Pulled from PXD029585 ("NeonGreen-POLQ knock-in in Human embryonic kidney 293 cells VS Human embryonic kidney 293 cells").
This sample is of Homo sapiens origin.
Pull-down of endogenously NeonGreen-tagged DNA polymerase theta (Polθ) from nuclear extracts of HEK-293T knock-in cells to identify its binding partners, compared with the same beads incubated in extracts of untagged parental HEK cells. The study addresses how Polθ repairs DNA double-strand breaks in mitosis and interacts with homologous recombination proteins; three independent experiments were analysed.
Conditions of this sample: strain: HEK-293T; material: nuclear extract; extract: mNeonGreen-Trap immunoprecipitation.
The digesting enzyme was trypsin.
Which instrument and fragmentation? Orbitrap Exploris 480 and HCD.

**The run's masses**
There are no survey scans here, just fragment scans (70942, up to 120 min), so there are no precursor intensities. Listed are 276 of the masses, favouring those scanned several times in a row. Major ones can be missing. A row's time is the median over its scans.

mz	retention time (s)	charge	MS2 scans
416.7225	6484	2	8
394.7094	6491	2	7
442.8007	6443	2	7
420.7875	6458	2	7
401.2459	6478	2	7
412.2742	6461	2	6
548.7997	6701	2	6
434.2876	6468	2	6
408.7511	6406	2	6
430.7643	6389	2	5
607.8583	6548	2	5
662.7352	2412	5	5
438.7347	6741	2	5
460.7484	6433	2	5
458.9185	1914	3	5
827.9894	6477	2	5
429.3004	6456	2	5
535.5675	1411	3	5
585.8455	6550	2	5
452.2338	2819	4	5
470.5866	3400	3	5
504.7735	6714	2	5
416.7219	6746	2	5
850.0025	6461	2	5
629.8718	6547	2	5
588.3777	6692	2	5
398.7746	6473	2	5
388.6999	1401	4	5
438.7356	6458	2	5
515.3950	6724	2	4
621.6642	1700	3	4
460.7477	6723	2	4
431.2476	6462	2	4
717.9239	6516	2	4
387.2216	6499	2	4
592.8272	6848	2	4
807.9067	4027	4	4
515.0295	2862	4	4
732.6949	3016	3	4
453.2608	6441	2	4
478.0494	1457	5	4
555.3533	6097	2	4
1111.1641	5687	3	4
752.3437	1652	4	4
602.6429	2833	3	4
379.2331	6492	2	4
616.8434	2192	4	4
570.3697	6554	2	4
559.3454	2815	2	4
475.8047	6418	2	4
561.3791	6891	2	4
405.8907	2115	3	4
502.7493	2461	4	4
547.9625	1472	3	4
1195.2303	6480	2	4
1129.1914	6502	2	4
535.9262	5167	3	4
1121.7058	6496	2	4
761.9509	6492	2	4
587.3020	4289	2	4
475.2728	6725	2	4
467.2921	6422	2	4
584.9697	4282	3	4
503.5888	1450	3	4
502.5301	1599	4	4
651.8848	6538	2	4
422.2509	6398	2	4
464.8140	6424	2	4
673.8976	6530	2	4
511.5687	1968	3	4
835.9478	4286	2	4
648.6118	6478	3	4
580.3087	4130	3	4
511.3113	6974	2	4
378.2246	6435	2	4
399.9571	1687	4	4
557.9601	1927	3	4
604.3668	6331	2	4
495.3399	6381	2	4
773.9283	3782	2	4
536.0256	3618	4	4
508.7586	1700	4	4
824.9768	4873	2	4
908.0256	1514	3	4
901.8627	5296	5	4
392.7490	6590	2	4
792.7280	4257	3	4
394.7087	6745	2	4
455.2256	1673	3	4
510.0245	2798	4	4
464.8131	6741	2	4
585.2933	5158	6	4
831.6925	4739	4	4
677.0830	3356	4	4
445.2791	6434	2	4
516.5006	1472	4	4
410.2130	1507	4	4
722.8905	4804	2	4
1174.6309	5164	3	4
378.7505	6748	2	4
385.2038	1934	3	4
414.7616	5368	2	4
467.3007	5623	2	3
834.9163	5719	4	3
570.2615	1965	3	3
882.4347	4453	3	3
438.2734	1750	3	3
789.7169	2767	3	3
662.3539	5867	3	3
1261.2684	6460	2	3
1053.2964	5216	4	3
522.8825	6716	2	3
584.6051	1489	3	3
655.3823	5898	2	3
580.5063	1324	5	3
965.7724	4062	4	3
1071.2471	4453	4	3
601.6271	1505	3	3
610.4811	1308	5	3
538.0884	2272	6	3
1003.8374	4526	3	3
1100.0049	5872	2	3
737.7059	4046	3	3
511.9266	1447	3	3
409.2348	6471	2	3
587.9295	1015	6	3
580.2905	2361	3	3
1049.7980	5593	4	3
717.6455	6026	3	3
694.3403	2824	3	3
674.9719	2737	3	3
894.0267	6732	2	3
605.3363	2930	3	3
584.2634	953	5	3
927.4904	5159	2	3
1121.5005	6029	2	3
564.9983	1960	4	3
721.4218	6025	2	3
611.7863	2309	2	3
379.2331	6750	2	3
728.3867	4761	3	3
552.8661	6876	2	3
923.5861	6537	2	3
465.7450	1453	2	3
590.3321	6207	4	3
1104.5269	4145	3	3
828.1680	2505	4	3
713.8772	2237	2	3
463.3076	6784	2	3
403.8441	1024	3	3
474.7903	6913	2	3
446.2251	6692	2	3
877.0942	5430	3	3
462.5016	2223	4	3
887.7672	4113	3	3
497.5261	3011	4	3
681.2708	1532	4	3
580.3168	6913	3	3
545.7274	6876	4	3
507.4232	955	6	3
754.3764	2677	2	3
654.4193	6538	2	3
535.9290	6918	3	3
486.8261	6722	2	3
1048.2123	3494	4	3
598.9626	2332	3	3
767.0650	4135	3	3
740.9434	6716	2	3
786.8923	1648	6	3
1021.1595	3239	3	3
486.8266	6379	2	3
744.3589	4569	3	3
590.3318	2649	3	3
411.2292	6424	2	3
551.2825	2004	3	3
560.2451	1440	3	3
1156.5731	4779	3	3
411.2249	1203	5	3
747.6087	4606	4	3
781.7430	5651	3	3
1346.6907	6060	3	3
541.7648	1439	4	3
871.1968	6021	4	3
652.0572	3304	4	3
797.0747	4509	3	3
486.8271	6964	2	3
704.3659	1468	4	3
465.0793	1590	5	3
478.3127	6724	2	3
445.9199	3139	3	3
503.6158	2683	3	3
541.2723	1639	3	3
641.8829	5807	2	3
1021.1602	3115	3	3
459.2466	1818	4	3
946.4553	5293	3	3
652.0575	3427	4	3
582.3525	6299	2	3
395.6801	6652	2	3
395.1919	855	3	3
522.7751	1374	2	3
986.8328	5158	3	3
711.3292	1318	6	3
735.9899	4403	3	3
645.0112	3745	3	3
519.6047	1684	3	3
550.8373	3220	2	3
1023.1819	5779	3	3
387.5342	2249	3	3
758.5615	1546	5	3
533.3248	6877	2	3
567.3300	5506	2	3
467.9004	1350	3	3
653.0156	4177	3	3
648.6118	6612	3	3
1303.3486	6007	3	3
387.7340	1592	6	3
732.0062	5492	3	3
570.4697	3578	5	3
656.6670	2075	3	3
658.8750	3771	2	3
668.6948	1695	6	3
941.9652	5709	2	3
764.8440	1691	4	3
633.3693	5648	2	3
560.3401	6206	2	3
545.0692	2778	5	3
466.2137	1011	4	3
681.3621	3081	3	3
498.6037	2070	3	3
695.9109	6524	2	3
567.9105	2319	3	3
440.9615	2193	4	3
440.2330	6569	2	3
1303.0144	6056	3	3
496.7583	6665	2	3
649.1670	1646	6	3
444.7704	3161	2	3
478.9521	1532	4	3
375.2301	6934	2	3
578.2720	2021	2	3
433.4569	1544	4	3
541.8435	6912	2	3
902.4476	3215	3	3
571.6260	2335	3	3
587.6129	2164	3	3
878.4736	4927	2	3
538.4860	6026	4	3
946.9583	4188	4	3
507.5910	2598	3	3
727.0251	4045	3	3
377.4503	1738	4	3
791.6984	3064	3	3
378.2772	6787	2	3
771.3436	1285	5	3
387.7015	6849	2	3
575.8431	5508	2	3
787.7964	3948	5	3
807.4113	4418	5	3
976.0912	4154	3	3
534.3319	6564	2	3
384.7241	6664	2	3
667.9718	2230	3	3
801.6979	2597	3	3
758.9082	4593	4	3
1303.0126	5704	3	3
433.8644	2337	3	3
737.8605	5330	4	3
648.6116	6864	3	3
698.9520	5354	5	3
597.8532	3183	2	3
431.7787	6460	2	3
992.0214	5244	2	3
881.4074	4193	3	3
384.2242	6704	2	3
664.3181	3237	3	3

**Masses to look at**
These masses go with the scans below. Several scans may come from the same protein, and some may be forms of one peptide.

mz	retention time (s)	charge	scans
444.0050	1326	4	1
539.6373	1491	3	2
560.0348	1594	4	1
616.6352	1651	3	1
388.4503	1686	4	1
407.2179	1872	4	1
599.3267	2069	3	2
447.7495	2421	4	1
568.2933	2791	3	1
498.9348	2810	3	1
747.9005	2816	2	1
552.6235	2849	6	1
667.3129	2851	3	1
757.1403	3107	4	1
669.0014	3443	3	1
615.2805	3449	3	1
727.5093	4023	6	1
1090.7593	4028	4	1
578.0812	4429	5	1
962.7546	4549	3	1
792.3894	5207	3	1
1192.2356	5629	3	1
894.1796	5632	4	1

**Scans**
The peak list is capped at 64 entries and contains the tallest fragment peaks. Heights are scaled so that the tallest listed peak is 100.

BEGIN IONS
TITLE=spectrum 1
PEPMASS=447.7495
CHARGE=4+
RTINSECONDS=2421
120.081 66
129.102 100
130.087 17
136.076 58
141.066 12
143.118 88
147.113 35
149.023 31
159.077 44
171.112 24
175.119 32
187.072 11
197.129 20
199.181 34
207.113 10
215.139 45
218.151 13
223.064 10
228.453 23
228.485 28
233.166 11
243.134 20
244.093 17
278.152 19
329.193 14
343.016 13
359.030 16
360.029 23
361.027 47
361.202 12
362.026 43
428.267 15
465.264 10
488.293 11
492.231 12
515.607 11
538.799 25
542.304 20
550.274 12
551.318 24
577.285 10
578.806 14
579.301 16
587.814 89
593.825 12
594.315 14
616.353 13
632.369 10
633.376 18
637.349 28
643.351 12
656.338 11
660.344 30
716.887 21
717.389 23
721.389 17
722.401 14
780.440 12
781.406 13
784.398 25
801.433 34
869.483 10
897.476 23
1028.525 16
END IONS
Suggested sequence: ILELDQFKGQQGQKR (prob. 0.99)
Source protein: X-ray repair cross-complementing protein 6 (XRCC6, P12956)
Peak assignments: immonium F at 120.081, y7 at 801.433, a2 at 199.181, y1 at 175.119, y11(2+) at 660.344, y9(2+) at 538.799, y12(2+) isotope at 717.389, y12(2+) at 716.887, y10-17(2+) at 594.315, y13(2+) at 781.406, y5 at 616.353, y4 at 488.293, y8(2+) at 465.264

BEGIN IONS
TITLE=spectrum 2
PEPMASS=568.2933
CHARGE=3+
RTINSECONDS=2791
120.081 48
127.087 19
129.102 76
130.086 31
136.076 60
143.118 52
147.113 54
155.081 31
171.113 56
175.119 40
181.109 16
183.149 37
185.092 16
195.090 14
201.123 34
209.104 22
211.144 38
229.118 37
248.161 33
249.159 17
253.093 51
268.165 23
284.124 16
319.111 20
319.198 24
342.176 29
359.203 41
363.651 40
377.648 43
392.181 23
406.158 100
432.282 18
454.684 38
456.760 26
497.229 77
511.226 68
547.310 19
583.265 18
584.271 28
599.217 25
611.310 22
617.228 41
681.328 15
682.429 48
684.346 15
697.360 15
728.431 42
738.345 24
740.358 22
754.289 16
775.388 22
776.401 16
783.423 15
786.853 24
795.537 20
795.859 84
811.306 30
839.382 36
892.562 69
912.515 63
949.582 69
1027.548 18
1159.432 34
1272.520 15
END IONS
Suggested sequence: HDGYGSHGPLLPLPSR (prob. 0.99)
Source protein: Heterogeneous nuclear ribonucleoprotein L-like (HNRNPLL, Q8WVV9)
Peak assignments: b8(2+) at 406.158, y9 at 949.582, y8 at 892.562, b10(2+) at 511.226, immonium Y at 136.076, b2 at 253.093, y6 at 682.429, b7(2+) at 377.648, b6 at 617.228, y3 at 359.203, y1 at 175.119, b9(2+) at 454.684, b8 at 811.306, y3-17 at 342.176, b6-18 at 599.217, internal GPL at 268.165, b7 at 754.289

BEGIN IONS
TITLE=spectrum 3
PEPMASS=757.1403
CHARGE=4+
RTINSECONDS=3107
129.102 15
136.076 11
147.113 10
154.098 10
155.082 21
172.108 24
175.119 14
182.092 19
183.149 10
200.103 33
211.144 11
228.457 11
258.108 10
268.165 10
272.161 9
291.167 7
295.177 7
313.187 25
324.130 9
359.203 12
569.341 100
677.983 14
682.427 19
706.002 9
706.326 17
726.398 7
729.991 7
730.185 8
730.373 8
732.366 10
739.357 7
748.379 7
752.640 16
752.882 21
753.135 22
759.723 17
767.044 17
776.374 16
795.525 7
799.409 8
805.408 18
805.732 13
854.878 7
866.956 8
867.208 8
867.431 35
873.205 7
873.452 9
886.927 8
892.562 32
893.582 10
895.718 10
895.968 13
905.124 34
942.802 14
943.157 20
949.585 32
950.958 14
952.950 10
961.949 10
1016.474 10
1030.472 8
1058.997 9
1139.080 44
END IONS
Compared with scan 2, this peptide measures about 1322.67 Da heavier. Recurring here: scan 2's y1, y3, y6, y8 and y9.
Suggested sequence: QAILGEHPSSFRHDGYGSHGPLLPLPSR (prob. 0.90)
Source protein: Heterogeneous nuclear ribonucleoprotein L-like (HNRNPLL, Q8WVV9)
Peak assignments: y5 at 569.341, y21(2+) at 1139.080, y24(3+) at 867.431, y25(3+) at 905.124, b2 at 200.103, y8 at 892.562, y9 at 949.585, b3 at 313.187, a2 at 172.108, precursor-17(4+) isotope at 753.135, internal GP at 155.082, precursor-17(4+) at 752.882, y6 at 682.427, b2-18 at 182.092, y22(3+) at 805.408, y21(3+) at 759.723, precursor-18(4+) at 752.640, y1 at 175.119, y3 at 359.203, immonium Y at 136.076, internal PL at 211.144, b18-17(2+) at 961.949, internal PL-28 at 183.149, internal GPL at 268.165, b7-17 at 732.366, internal GEH at 324.130, b19-17(2+) at 1030.472, b3-18 at 295.177

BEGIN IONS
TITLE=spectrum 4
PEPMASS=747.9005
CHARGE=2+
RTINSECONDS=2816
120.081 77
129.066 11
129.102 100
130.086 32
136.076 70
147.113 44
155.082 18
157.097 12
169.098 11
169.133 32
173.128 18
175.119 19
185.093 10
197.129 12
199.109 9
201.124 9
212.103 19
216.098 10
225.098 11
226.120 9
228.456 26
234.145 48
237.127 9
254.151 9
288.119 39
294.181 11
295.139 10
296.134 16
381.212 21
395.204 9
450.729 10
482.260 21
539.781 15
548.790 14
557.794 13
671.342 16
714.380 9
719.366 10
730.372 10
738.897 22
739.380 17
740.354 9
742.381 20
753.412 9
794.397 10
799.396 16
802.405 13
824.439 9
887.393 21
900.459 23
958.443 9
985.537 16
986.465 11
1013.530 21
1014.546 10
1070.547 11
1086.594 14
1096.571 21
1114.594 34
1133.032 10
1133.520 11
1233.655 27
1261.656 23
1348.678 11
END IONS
Suggested sequence: SRGAGELAGTLTFSK (prob. 0.99)
Source protein: Zinc finger protein 385A (ZNF385A, Q96PM9)
Peak assignments: y1-18 at 129.102, immonium F at 120.081, y2 at 234.145, y1 at 147.113, b12 at 1114.594, y1-17 at 130.086, y13-18 at 1233.655, b10 at 900.459, b13 at 1261.656, precursor-18(2+) at 738.897, y4 at 482.260, y3 at 381.212, b12-18 at 1096.571, b11 at 1013.530, b8 at 742.381, precursor-17(2+) at 739.380, b9 at 799.396, b7 at 671.342, a11 at 985.537, a12 at 1086.594, b12-18(2+) at 548.790, b12(2+) at 557.794, b14 at 1348.678, internal GA at 129.066, b10(2+) at 450.729, y7 at 753.412, y8 at 824.439

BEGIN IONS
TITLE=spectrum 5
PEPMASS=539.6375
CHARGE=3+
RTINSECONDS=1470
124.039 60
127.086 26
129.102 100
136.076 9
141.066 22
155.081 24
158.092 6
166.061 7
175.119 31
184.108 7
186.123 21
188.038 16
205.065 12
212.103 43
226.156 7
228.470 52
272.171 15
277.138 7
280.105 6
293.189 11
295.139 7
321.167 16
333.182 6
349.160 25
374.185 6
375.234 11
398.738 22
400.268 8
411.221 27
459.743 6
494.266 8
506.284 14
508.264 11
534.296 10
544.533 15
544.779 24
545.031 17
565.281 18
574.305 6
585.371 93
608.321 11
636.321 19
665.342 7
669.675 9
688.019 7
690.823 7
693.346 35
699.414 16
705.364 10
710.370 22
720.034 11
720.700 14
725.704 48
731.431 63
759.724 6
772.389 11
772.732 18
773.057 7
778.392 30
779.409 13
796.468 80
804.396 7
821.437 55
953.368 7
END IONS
Suggested sequence: HRDGVAGKPNPLLSR (prob. 0.99)
Source protein: Zinc finger protein 385A (ZNF385A, Q96PM9)
Peak assignments: y5 at 585.371, y7 at 796.468, b8 at 821.437, b7 at 693.346, y1 at 175.119, b8(2+) at 411.221, y7(2+) at 398.738, b6 at 636.321, b5 at 565.281, y6 at 699.414, y5(2+) at 293.189, y3 at 375.234, a7 at 665.342, b2-17 at 277.138, y1-17 at 158.092, b9(2+) at 459.743

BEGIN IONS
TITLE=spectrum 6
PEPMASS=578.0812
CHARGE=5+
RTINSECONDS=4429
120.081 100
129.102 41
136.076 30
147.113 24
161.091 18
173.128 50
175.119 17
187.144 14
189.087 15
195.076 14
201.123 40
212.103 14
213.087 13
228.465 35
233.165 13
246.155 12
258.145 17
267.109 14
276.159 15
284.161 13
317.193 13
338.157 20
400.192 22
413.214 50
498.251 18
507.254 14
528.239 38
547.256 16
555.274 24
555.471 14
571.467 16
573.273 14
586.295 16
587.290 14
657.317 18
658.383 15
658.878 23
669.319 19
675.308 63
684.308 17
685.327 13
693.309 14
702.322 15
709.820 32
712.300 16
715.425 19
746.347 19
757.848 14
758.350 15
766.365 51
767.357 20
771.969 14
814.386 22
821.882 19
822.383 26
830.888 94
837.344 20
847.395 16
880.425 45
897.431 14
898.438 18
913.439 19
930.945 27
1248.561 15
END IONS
Suggested sequence: NPEGRFPDLTVELNRWDTAFDHEK (prob. 0.99)
Source protein: DNA mismatch repair protein Msh6 (MSH6, P52701)
Peak assignments: immonium F at 120.081, y13(2+) at 830.888, y5 at 675.308, y12(2+) at 766.365, y3 at 413.214, internal TV-28 at 173.128, y14(2+) at 880.425, y1-18 at 129.102, internal TV at 201.123, y4 at 528.239, y11(2+) at 709.820, y15(2+) at 930.945, y13-17(2+) at 822.383, y1 at 147.113, b10-18(2+) at 555.274, y5(2+) at 338.157, b12-18(2+) at 669.319, y13-18(2+) at 821.882, y6 at 746.347, y2-18 at 258.145, b6-17 at 684.308, y7 at 847.395, y12-17(2+) isotope at 758.350, y2 at 276.159, b2-17 at 195.076, y12-17(2+) at 757.848, internal HE at 267.109, b2 at 212.103, y14(3+) at 587.290, internal PD at 213.087

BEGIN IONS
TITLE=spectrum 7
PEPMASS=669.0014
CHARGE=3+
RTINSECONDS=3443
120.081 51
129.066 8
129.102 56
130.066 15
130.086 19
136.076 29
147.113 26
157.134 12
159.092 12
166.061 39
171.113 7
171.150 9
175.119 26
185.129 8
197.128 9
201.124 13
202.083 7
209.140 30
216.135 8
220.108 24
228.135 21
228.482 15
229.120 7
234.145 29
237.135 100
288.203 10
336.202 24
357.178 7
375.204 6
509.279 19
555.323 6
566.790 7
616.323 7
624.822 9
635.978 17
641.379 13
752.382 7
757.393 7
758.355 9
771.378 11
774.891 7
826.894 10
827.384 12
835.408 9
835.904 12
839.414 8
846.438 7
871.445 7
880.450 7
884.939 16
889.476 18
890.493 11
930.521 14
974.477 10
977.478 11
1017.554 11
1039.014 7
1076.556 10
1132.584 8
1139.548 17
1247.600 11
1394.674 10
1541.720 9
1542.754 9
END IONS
Suggested sequence: VHVQFFDDSPTRGWVSK (prob. 0.99)
Source protein: DNA mismatch repair protein Msh6 (MSH6, P52701)
Peak assignments: b2 at 237.135, y1-18 at 129.102, immonium F at 120.081, a2 at 209.140, y2 at 234.145, y1 at 147.113, b3 at 336.202, internal VQ at 228.135, y9(2+) at 509.279, y1-17 at 130.086, y16(3+) at 635.978, y15(2+) at 884.939, y8 at 930.521, immonium W at 159.092, y14(2+) isotope at 835.904, y13(2+) at 771.378, y11 at 1247.600, y9 at 1017.554, y14-17(2+) at 826.894, y12 at 1394.674, y13 at 1541.720, y14(2+) at 835.408, y10 at 1132.584, y2-18 at 216.135, y10(2+) at 566.790, internal VQF at 375.204

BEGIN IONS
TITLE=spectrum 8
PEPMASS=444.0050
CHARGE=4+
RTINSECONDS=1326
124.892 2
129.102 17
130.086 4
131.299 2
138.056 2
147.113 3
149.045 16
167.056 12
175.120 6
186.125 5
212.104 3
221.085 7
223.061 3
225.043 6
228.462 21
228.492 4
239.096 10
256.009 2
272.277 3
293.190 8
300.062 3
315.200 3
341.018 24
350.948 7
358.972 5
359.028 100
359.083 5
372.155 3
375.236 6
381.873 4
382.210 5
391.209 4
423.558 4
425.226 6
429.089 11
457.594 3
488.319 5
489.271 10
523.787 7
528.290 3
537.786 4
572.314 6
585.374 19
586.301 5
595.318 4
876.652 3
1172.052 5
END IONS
Compared with scan 5, the neutral mass is about 156.10 Da heavier. Shared peaks include scan 5's y1, y3, y5 and y5(2+). Moved by the same mass, divided by the ion's charge: scan 5's b8(2+) to 489.271 (b9(2+) here).
Suggested sequence: RHRDGVAGKPNPLLSR (prob. 0.90)
Source protein: Zinc finger protein 385A (ZNF385A, Q96PM9)
Peak assignments: y5 at 585.374, b9(2+) at 489.271, y5(2+) at 293.190, b8(2+) at 425.226, y3 at 375.236, y1 at 175.120, b11-17(2+) at 586.301, y4 at 488.319

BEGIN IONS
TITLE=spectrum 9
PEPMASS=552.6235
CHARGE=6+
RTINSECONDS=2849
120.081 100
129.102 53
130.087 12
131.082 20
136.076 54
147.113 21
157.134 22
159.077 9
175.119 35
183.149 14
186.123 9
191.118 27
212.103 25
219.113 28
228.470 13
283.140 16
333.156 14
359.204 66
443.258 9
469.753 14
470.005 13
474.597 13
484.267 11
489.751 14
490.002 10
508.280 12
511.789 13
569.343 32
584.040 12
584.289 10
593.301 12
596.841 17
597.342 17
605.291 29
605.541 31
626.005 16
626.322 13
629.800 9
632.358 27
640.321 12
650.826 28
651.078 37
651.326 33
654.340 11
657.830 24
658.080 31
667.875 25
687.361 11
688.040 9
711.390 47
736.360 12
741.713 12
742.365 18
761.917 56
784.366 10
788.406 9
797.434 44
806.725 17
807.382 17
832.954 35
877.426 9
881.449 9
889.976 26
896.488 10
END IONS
Suggested sequence: QRQAILGEHPSSFRHDGYGSHGPLLPLPSR isolated at M+1 (prob. 0.60) or something unlisted (prob. 0.40)
Source protein: Heterogeneous nuclear ribonucleoprotein L-like (HNRNPLL, Q8WVV9), if the peptide is right
Peak assignments: immonium F at 120.081, y3 at 359.204, immonium Y at 136.076, y1 at 175.119, y5 at 569.343, b5 at 597.342, b22(3+) at 806.725, b9-18(2+) at 508.280, b4 at 484.267, b8 at 896.488

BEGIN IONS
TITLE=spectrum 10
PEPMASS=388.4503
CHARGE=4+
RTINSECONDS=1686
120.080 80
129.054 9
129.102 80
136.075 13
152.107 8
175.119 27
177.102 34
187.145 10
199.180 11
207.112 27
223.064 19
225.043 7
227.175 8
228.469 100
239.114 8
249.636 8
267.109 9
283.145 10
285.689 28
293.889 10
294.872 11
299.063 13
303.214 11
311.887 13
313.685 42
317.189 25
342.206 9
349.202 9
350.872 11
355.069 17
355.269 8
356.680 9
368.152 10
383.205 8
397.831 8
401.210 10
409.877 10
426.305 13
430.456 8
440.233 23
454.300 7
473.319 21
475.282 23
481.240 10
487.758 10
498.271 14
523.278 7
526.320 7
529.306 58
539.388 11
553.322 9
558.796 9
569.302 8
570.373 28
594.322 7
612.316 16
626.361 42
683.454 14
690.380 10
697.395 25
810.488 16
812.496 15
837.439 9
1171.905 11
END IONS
Suggested sequence: GFTQAAHFHIHQR isolated at M+1 (prob. 0.99)
Source protein: Zinc finger protein 227 (ZNF227, Q86WZ6)
Peak assignments: immonium F at 120.080, a2 at 177.102, y1 at 175.119, y3 at 440.233, y7(2+) at 487.758, y5 at 690.380, y4 at 553.322, y9(2+) at 558.796, y6 at 837.439, y8(2+) at 523.278

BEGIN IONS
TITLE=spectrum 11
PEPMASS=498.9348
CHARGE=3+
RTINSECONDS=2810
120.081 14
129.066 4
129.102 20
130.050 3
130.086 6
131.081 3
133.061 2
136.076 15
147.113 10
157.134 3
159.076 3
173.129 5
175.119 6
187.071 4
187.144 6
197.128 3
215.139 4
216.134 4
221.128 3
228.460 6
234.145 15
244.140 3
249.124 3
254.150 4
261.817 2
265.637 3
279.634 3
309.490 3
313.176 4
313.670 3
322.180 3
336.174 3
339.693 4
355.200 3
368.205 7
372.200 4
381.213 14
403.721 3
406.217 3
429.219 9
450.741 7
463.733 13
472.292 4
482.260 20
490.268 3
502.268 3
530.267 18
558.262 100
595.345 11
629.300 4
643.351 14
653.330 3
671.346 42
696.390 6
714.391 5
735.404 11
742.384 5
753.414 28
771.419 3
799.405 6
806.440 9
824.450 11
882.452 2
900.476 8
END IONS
Same neutral mass as scan 4, in a different charge state and at about the same time. Shared peaks include that scan's b8, b9, y1, y2, y3, y4, y7 and y8.
Suggested sequence: SRGAGELAGTLTFSK (prob. 0.99)
Source protein: Zinc finger protein 385A (ZNF385A, Q96PM9)
Peak assignments: b6 at 558.262, b7 at 671.346, y7 at 753.414, y4 at 482.260, y1-18 at 129.102, a6 at 530.267, y2 at 234.145, y3 at 381.213, immonium F at 120.081, a7 at 643.351, y8 at 824.450, y5 at 595.345, y7-18 at 735.404, y1 at 147.113, b5 at 429.219, y8-18 at 806.440, y7-18(2+) at 368.205, y6 at 696.390, internal TL-28 at 187.144, b9 at 799.405, y1-17 at 130.086, b8 at 742.384, a8 at 714.391, internal GA at 129.066, y2-18 at 216.134, b4 at 372.200, internal GE at 187.071, y6-18(2+) at 339.693, internal TL at 215.139, internal GT at 159.076, internal TF-28 at 221.128, internal TL-18 at 197.128, y8-18(2+) at 403.721, b6(2+) at 279.634, internal TF at 249.124, b2 at 244.140, b7-18 at 653.330, internal GT-28 at 131.081, b7(2+) at 336.174

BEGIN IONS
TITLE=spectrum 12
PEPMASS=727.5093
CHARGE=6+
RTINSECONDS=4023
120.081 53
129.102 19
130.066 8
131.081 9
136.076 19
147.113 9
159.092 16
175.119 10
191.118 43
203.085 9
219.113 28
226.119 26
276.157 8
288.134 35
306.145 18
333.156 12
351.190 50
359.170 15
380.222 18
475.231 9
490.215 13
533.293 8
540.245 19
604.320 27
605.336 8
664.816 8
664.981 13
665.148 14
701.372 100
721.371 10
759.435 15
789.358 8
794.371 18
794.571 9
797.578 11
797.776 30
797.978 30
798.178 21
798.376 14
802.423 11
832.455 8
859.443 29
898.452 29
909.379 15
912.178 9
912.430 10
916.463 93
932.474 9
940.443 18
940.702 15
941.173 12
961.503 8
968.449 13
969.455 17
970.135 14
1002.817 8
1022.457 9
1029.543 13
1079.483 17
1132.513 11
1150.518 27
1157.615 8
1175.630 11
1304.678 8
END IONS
Suggested sequence: AFSAPQNSESQAHVSGGGDDSSRPTVWYHETLEWLKEEK (prob. 0.90)
Source protein: DNA mismatch repair protein Msh6 (MSH6, P52701)
Peak assignments: immonium F at 120.081, a2 at 191.118, b3-18 at 288.134, b2 at 219.113, y1-18 at 129.102, immonium Y at 136.076, y24(3+) at 940.443, b3 at 306.145, y25(3+) at 969.455, immonium W at 159.092, b4-18 at 359.170, y9 at 1175.630, y11(2+) at 721.371, y1 at 147.113, y7 at 961.503, y2 at 276.157, y4 at 533.293, y2-17(2+) at 130.066, y9-18 at 1157.615, y10 at 1304.678, y6 at 832.455
Looks chimeric with: FGQAATM[+15.9949]EGIGAIGGTPPAFNR, charge 3, m/z 727.02; its peaks: y1 at 175.119, b3 at 333.156, b5 at 475.231, y5 at 604.320, y6 at 701.372, y7 at 802.423, y8 at 859.443, b9 at 909.379, y9 at 916.463, b10 at 1022.457, y10 at 1029.543, b11 at 1079.483, b12 at 1150.518

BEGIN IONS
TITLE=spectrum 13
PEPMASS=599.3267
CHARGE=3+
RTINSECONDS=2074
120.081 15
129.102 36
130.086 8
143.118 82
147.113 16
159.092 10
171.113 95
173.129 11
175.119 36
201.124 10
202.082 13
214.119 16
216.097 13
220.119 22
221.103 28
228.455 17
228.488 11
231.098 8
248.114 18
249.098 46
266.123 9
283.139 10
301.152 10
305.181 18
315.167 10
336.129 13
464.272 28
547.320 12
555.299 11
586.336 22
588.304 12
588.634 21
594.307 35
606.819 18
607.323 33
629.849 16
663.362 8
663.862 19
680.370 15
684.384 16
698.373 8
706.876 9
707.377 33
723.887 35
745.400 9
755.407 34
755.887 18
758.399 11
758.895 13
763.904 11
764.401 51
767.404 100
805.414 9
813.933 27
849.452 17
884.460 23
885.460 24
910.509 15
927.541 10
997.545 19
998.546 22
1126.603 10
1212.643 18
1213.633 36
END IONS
Suggested sequence: VAVNSLSQLEAHNKGTK (prob. 0.99)
Source protein: Zinc finger protein 385A (ZNF385A, Q96PM9)
Peak assignments: b2 at 171.113, a2 at 143.118, y1-18 at 129.102, y7 at 755.407, y8 isotope at 885.460, y8 at 884.460, y9 isotope at 998.546, y9 at 997.545, y3 at 305.181, y11(2+) at 606.819, y11 at 1212.643, y6 at 684.384, y1 at 147.113, y5 at 547.320, y14(2+) at 763.904, internal VNS-18 at 283.139, internal VNS at 301.152, internal NSL at 315.167, y13(2+) at 706.876, y1-17 at 130.086, y13-17(2+) at 698.373, y12(2+) at 663.362

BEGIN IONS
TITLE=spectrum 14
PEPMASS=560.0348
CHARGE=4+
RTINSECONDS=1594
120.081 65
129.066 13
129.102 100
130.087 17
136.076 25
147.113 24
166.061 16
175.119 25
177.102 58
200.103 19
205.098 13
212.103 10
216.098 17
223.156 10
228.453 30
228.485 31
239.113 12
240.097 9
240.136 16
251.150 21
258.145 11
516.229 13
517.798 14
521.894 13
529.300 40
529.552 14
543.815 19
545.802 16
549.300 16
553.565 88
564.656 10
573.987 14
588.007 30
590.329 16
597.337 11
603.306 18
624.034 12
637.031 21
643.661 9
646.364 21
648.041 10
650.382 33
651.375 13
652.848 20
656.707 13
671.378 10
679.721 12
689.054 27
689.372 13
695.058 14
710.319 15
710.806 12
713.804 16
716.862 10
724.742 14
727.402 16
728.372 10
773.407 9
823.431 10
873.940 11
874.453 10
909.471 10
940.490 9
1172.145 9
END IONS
Suggested sequence: GFSQASNLQVHQNVHTGEKR (prob. 0.99)
Source protein: Zinc finger protein 227 (ZNF227, Q86WZ6)
Peak assignments: immonium F at 120.081, a2 at 177.102, y1 at 175.119, y11(2+) at 652.848, y10(2+) at 603.306, y5 at 590.329, b2 at 205.098, y15(2+) at 873.940, y12(2+) at 716.862, y16(2+) at 909.471, y8 at 940.490, y13(2+) at 773.407

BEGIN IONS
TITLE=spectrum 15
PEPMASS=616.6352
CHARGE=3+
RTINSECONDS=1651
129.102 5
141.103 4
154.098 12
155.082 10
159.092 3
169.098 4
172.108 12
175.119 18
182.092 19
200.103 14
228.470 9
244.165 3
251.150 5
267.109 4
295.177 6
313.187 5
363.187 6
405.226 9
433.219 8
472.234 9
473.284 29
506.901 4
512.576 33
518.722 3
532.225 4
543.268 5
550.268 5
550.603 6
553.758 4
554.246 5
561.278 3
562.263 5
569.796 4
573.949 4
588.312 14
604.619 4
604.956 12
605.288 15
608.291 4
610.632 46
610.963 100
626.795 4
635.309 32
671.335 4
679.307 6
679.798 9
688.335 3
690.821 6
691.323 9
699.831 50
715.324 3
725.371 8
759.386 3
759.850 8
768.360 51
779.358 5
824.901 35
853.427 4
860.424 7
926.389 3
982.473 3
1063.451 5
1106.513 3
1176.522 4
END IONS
Suggested sequence: QAVDNLTSAPGNTSLCTR (prob. 0.60) or something unlisted (prob. 0.40)
Source protein: P2Y purinoceptor 12 (P2RY12, Q9H244), if the peptide is right
Peak assignments: precursor-17(3+) at 610.963, precursor-18(3+) at 610.632, y16(2+) at 824.901, b2-18 at 182.092, y1 at 175.119, b2 at 200.103, a2 at 172.108, y17(2+) at 860.424, y16(3+) isotope at 550.603, y16(3+) at 550.268, y5-17 at 562.263, y17(3+) at 573.949, y11(2+) at 553.758, y5-18 at 561.278, y11 at 1106.513

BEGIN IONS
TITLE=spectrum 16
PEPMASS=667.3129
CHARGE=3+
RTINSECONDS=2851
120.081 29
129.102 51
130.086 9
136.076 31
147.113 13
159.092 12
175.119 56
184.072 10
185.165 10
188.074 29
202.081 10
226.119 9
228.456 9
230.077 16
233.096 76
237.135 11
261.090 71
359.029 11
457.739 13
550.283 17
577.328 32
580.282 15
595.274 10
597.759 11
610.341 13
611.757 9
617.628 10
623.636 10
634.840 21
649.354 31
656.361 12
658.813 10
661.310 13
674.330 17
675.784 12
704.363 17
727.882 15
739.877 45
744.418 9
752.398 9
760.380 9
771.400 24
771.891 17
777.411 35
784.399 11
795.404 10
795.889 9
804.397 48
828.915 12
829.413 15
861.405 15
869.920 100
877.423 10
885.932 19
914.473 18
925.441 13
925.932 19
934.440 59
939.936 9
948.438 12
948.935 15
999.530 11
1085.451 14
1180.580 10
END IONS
Suggested sequence: NDNDSWDYTKPYLGRR (prob. 0.90)
Source protein: Heterogeneous nuclear ribonucleoprotein L-like (HNRNPLL, Q8WVV9)
Peak assignments: y15-18(2+) at 934.440, y1 at 175.119, y9(2+) at 577.328, immonium Y at 136.076, y12(2+) at 771.400, y10(2+) at 634.840, y14(2+) at 885.932, b2 at 230.077, y11(2+) at 727.882, y13(2+) isotope at 829.413, precursor-18(3+) at 661.310, immonium W at 159.092, y13(2+) at 828.915, y14-17(2+) at 877.423, a2 at 202.081, y6-17 at 744.418

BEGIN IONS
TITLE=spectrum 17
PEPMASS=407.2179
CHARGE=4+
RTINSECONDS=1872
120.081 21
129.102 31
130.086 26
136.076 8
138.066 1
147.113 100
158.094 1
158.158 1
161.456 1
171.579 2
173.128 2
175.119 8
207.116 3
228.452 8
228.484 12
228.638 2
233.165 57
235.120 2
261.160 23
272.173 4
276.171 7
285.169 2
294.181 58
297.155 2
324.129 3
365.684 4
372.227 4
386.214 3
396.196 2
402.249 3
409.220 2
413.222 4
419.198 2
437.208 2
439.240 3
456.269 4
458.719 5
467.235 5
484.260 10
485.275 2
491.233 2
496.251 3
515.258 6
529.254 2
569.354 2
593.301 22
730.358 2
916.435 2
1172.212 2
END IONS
Suggested sequence: QRQAILGEHPSSFR (prob. 0.99)
Source protein: Heterogeneous nuclear ribonucleoprotein L-like (HNRNPLL, Q8WVV9)
Peak assignments: y5 at 593.301, immonium F at 120.081, b4 at 484.260, y1 at 175.119, y9(2+) at 515.258, y8(2+) at 458.719, b4-17 at 467.235, a4 at 456.269, b3 at 413.222, y6(2+) at 365.684, b3(2+) at 207.116, internal GEH at 324.129, y4 at 496.251, y3 at 409.220, y5(2+) at 297.155, y6 at 730.358, y8 at 916.435, b3-17 at 396.196, b2 at 285.169, y1-17 at 158.094

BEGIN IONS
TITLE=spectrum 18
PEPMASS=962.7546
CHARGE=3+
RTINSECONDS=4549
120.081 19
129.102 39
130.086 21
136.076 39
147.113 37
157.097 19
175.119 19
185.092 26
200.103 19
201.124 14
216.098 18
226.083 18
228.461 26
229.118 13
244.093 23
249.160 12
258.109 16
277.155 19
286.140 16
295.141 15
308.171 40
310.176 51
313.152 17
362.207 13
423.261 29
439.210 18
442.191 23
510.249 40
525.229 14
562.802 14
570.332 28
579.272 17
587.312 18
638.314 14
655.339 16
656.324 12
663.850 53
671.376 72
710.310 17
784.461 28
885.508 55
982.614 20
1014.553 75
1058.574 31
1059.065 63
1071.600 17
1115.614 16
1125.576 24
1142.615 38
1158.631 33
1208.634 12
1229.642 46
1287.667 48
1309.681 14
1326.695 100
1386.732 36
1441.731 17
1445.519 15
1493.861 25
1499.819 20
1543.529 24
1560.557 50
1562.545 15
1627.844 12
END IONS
Suggested sequence: LGHMACM[+15.9949]VENECE[-18.0106]DPSQETITFLYK (prob. 0.30) or LGHMACM[+15.9949]VE[-18.0106]NECEDPSQETITFLYK (prob. 0.25) or LGHMACM[+15.9949]VENE[-18.0106]CEDPSQETITFLYK (prob. 0.25) or something unlisted (prob. 0.20)
Source protein: DNA mismatch repair protein Msh6 (MSH6, P52701)
Peak assignments (best match): y11 at 1326.695, y8 at 1014.553, y5 at 671.376, y7 at 885.508, y11(2+) at 663.850, y2 at 310.176, b14 at 1560.557, y10 at 1229.642, b3 at 308.171, b5 at 510.249, immonium Y at 136.076, y1-18 at 129.102, y9 at 1142.615, y1 at 147.113, y3 at 423.261, y6 at 784.461, y4 at 570.332, internal PS at 185.092, y9-17 at 1125.576, b14-17 at 1543.529, internal EN at 244.093, internal PSQE at 442.191, y1-17 at 130.086, internal PS-28 at 157.097, immonium F at 120.081, y4-17(2+) at 277.155, internal SQ at 216.098, internal EN-18 at 226.083, b4 at 439.210, internal PSQ at 313.152, y12 at 1441.731, internal QE at 258.109, y11-17(2+) at 655.339, internal PSQ-18 at 295.141, b13 at 1445.519, internal VE-28 at 201.124, y9-18(2+) at 562.802, internal VE at 229.118, internal ITF at 362.207, internal PSQETI at 656.324

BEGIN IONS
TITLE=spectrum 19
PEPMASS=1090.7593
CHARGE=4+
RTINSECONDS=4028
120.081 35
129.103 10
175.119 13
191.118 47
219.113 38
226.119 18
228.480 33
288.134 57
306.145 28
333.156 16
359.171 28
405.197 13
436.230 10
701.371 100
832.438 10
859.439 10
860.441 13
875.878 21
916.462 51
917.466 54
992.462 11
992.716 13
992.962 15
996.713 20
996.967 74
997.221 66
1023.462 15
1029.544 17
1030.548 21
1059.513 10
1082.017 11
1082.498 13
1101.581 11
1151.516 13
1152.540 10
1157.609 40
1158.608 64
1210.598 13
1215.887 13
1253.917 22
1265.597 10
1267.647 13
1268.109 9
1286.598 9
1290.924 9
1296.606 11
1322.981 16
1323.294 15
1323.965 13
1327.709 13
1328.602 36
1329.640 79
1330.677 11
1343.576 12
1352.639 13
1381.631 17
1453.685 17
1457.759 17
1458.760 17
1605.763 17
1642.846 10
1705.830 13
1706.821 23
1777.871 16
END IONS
Suggested sequence: AFSAPQNSESQAHVSGGGDDSSRPTVWYHETLEWLKEEK (prob. 0.60) or something unlisted (prob. 0.40)
Source protein: DNA mismatch repair protein Msh6 (MSH6, P52701), if the peptide is right
Peak assignments: y9-17 at 1158.608, b3-18 at 288.134, a2 at 191.118, y9-18 at 1157.609, b2 at 219.113, y35(3+) at 1328.602, immonium F at 120.081, b4-18 at 359.171, b3 at 306.145, y25(2+) at 1453.685, y3 at 405.197, y1-18 at 129.103
Looks chimeric with: FGQAATM[+15.9949]EGIGAIGGTPPAFNR, charge 2, m/z 1090.03; its peaks: y1 at 175.119, b3 at 333.156, y3 at 436.230, y6 at 701.371, y8 at 859.439, y9 at 916.462, y10 at 1029.544, y14 at 1327.709

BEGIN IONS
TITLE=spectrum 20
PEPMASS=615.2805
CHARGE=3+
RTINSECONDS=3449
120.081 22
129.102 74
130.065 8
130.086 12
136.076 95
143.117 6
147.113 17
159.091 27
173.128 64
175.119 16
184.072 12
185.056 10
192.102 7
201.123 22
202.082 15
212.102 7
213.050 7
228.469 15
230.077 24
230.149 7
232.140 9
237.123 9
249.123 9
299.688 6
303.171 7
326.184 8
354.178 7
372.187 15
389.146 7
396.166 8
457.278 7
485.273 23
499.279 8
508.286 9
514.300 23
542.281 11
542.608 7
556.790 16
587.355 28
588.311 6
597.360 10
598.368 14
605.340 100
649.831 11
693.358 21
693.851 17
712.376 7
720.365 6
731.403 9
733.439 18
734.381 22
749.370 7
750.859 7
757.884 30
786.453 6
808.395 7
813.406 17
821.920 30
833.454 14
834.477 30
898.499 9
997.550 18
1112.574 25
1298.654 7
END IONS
Relative to scan 16, the neutral mass is about 156.10 Da lighter. Shared peaks include scan 16's b2 and y1. Moved by the same mass, divided by the ion's charge: scan 16's y9(2+) to 499.279 (y8(2+) here), y10(2+) to 556.790 (y9(2+) here), y11(2+) to 649.831 (y10(2+) here), y13(2+) to 750.859 (y12(2+) here).
Suggested sequence: NDNDSWDYTKPYLGR (prob. 0.99)
Source protein: Heterogeneous nuclear ribonucleoprotein L-like (HNRNPLL, Q8WVV9)
Peak assignments: y5 at 605.340, immonium Y at 136.076, y7 at 834.477, immonium W at 159.091, y9 at 1112.574, b2 at 230.077, y6 at 733.439, y8 at 997.550, y1 at 175.119, y9(2+) at 556.790, a2 at 202.082, y10(2+) at 649.831, y4 at 508.286, y2 at 232.140, y8(2+) at 499.279, internal DSW at 389.146, b2-17 at 213.050, internal TK at 230.149, y12(2+) at 750.859, y5(2+) at 303.171, y10 at 1298.654, y5-17 at 588.311

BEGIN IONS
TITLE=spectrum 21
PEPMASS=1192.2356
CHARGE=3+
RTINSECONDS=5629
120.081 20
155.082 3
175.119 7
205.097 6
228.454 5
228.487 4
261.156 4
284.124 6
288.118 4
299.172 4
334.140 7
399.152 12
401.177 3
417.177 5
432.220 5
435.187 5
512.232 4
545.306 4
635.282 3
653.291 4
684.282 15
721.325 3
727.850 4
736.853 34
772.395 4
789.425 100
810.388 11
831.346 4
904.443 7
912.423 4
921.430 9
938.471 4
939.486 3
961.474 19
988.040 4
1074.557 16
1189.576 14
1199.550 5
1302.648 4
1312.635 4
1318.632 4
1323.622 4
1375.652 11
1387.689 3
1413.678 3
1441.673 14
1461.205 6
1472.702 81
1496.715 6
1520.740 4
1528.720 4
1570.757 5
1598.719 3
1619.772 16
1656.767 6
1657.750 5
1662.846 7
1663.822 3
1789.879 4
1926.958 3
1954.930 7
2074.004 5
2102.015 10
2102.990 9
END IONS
Suggested sequence: FGETFAFENRLESQQGLFPGEDLGDPFLQER isolated at M+1 (prob. 0.99)
Source protein: Zinc finger protein 70 (ZNF70, Q9UC06)
Peak assignments: y6 at 789.425, y13 at 1472.702, y13(2+) at 736.853, immonium F at 120.081, y8 at 961.474, y14 at 1619.772, y9 at 1074.557, y10 at 1189.576, b12 at 1441.673, internal PGED at 399.152, y12 at 1375.652, y14(2+) at 810.388, b18 at 2102.015, b16(2+) at 921.430, y7 at 904.443, b17 at 1954.930, b3 at 334.140, y1 at 175.119, b14 at 1656.767, y25(2+) at 1461.205, internal PGE at 284.124, y26(2+) at 1496.715, b2 at 205.097, a18 at 2074.004, b4 at 435.187, y3 at 432.220, b4-18 at 417.177, b10 at 1199.550, internal PGEDL at 512.232, b11 at 1312.635, y11 at 1318.632, b6 at 653.291, b13 at 1528.720, y16 at 1789.879, b16-18(2+) at 912.423, y4 at 545.306, y13-18(2+) at 727.850, internal QGL at 299.172, y6-17 at 772.395, internal GET at 288.118, internal PG at 155.082, b6-18 at 635.282, a12 at 1413.678, internal SQQG at 401.177

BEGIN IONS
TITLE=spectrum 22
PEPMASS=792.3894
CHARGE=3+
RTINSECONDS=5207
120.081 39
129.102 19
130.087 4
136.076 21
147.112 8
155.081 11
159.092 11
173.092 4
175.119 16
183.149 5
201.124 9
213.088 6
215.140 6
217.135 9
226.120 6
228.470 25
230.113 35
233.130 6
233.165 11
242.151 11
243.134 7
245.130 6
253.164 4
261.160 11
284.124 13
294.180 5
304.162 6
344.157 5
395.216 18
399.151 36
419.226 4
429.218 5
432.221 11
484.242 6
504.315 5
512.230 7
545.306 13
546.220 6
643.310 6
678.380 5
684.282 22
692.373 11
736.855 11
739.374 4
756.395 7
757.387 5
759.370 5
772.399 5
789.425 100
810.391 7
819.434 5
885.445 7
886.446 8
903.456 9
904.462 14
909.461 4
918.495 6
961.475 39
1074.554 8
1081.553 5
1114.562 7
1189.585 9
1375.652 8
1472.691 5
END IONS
Suggested sequence: LESQQGLFPGEDLGDPFLQER (prob. 0.99)
Source protein: Zinc finger protein 70 (ZNF70, Q9UC06)
Peak assignments: y6 at 789.425, immonium F at 120.081, y8 at 961.475, internal PGED at 399.151, y6(2+) at 395.216, y1 at 175.119, y7 at 904.462, y4 at 545.306, internal PGE at 284.124, y13(2+) at 736.855, y5 at 692.373, internal PG at 155.081, y3 at 432.221, internal LQ at 242.151, internal LF at 261.160, internal LF-28 at 233.165, internal FP-28 at 217.135, y10 at 1189.585, b8 at 903.456, y9 at 1074.554, b8-18 isotope at 886.446, y12 at 1375.652, b2 at 243.134, y14(2+) at 810.391, b7 at 756.395, b8-18 at 885.445, internal DP at 213.088, internal FP at 245.130, a2 at 215.140, y2 at 304.162, b6 at 643.310, y13 at 1472.691, y6-17 at 772.399, internal SQQ at 344.157

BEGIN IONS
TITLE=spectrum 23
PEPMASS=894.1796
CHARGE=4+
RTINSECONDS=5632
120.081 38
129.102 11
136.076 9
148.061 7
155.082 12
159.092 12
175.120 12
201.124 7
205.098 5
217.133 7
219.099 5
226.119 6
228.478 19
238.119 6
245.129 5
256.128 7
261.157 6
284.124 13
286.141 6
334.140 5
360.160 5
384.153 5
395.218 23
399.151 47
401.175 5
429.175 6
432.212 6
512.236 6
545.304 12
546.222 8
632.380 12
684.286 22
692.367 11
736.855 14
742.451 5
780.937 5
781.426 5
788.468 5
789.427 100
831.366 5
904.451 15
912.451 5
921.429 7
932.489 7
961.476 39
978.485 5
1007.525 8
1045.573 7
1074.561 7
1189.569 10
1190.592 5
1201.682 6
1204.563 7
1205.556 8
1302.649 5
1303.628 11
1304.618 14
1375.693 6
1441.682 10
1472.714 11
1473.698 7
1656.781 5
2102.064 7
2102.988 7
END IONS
Relative to scan 22, the neutral mass is about 1198.54 Da heavier. The peaks in common include scan 22's y6, y6(2+), y7, y8, y9, y10, y13 and y13(2+). Moved by the same mass: that scan's b2 to 1441.682 (b12 here).
Suggested sequence: FGETFAFENRLESQQGLFPGEDLGDPFLQER (prob. 0.99)
Source protein: Zinc finger protein 70 (ZNF70, Q9UC06)
Peak assignments: y6 at 789.427, internal PGED at 399.151, y8 at 961.476, immonium F at 120.081, y6(2+) at 395.218, y7 at 904.451, y13(2+) at 736.855, internal PGE at 284.124, y4 at 545.304, y1 at 175.120, internal PG at 155.082, y13 at 1472.714, y5 at 692.367, b12 at 1441.682, y10 at 1189.569, b16(2+) at 921.429, internal FP-28 at 217.133, y9 at 1074.561, internal DLG at 286.141, y3 at 432.212, internal PGEDL at 512.236, b2 at 205.098, b3 at 334.140, internal SQQG at 401.175, b14 at 1656.781, internal FP at 245.129

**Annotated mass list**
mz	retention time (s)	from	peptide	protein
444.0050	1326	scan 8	RHRDGVAGKPNPLLSR	ZNF385A
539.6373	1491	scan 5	HRDGVAGKPNPLLSR	ZNF385A
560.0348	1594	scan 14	GFSQASNLQVHQNVHTGEKR	ZNF227
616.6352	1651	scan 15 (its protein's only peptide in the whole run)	QAVDNLTSAPGNTSLCTR (uncertain)	P2RY12, if the peptide is right (rests on one peptide)
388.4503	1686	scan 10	GFTQAAHFHIHQR isolated at M+1	ZNF227
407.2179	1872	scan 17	QRQAILGEHPSSFR	HNRNPLL
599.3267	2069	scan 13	VAVNSLSQLEAHNKGTK	ZNF385A
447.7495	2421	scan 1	ILELDQFKGQQGQKR	XRCC6
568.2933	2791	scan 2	HDGYGSHGPLLPLPSR	HNRNPLL
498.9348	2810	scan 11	SRGAGELAGTLTFSK	ZNF385A
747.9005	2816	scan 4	SRGAGELAGTLTFSK	ZNF385A
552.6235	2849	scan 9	QRQAILGEHPSSFRHDGYGSHGPLLPLPSR isolated at M+1 (uncertain)	HNRNPLL, if the peptide is right
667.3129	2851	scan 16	NDNDSWDYTKPYLGRR	HNRNPLL
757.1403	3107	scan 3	QAILGEHPSSFRHDGYGSHGPLLPLPSR	HNRNPLL
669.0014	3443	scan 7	VHVQFFDDSPTRGWVSK	MSH6
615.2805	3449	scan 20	NDNDSWDYTKPYLGR	HNRNPLL
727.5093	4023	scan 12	AFSAPQNSESQAHVSGGGDDSSRPTVWYHETLEWLKEEK	MSH6
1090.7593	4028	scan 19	AFSAPQNSESQAHVSGGGDDSSRPTVWYHETLEWLKEEK (uncertain)	MSH6, if the peptide is right
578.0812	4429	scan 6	NPEGRFPDLTVELNRWDTAFDHEK	MSH6
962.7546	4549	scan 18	LGHMACM[+15.9949]VENECE[-18.0106]DPSQETITFLYK (site uncertain)	MSH6
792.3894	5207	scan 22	LESQQGLFPGEDLGDPFLQER	ZNF70
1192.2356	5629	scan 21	FGETFAFENRLESQQGLFPGEDLGDPFLQER isolated at M+1	ZNF70
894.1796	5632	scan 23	FGETFAFENRLESQQGLFPGEDLGDPFLQER	ZNF70

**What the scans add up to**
- Scans 2, 3, 16, 17 and 20: 5 peptides of Heterogeneous nuclear ribonucleoprotein L-like (HNRNPLL, Q8WVV9). These scans cover residues 252-267 and 274-303 of its 542 residues. Scan 9 may belong here too.
- Scans 4, 5, 8, 11 and 13: 4 peptides of Zinc finger protein 385A (ZNF385A, Q96PM9). These scans cover residues 208-224, 284-299 and 303-317 of its 386 residues.
- Scans 6, 7, 12 and 18: 4 peptides of DNA mismatch repair protein Msh6 (MSH6, P52701). These scans cover residues 129-145, 339-377, 897-920 and 1264-1288 of its 1360 residues. Scan 19 may belong here too.
- Scans 10 and 14: 2 peptides of Zinc finger protein 227 (ZNF227, Q86WZ6). These scans cover residues 416-428 and 500-519 of its 799 residues.
- Scans 21, 22 and 23: 2 peptides of Zinc finger protein 70 (ZNF70, Q9UC06). These scans cover residues 9-39 of its 446 residues.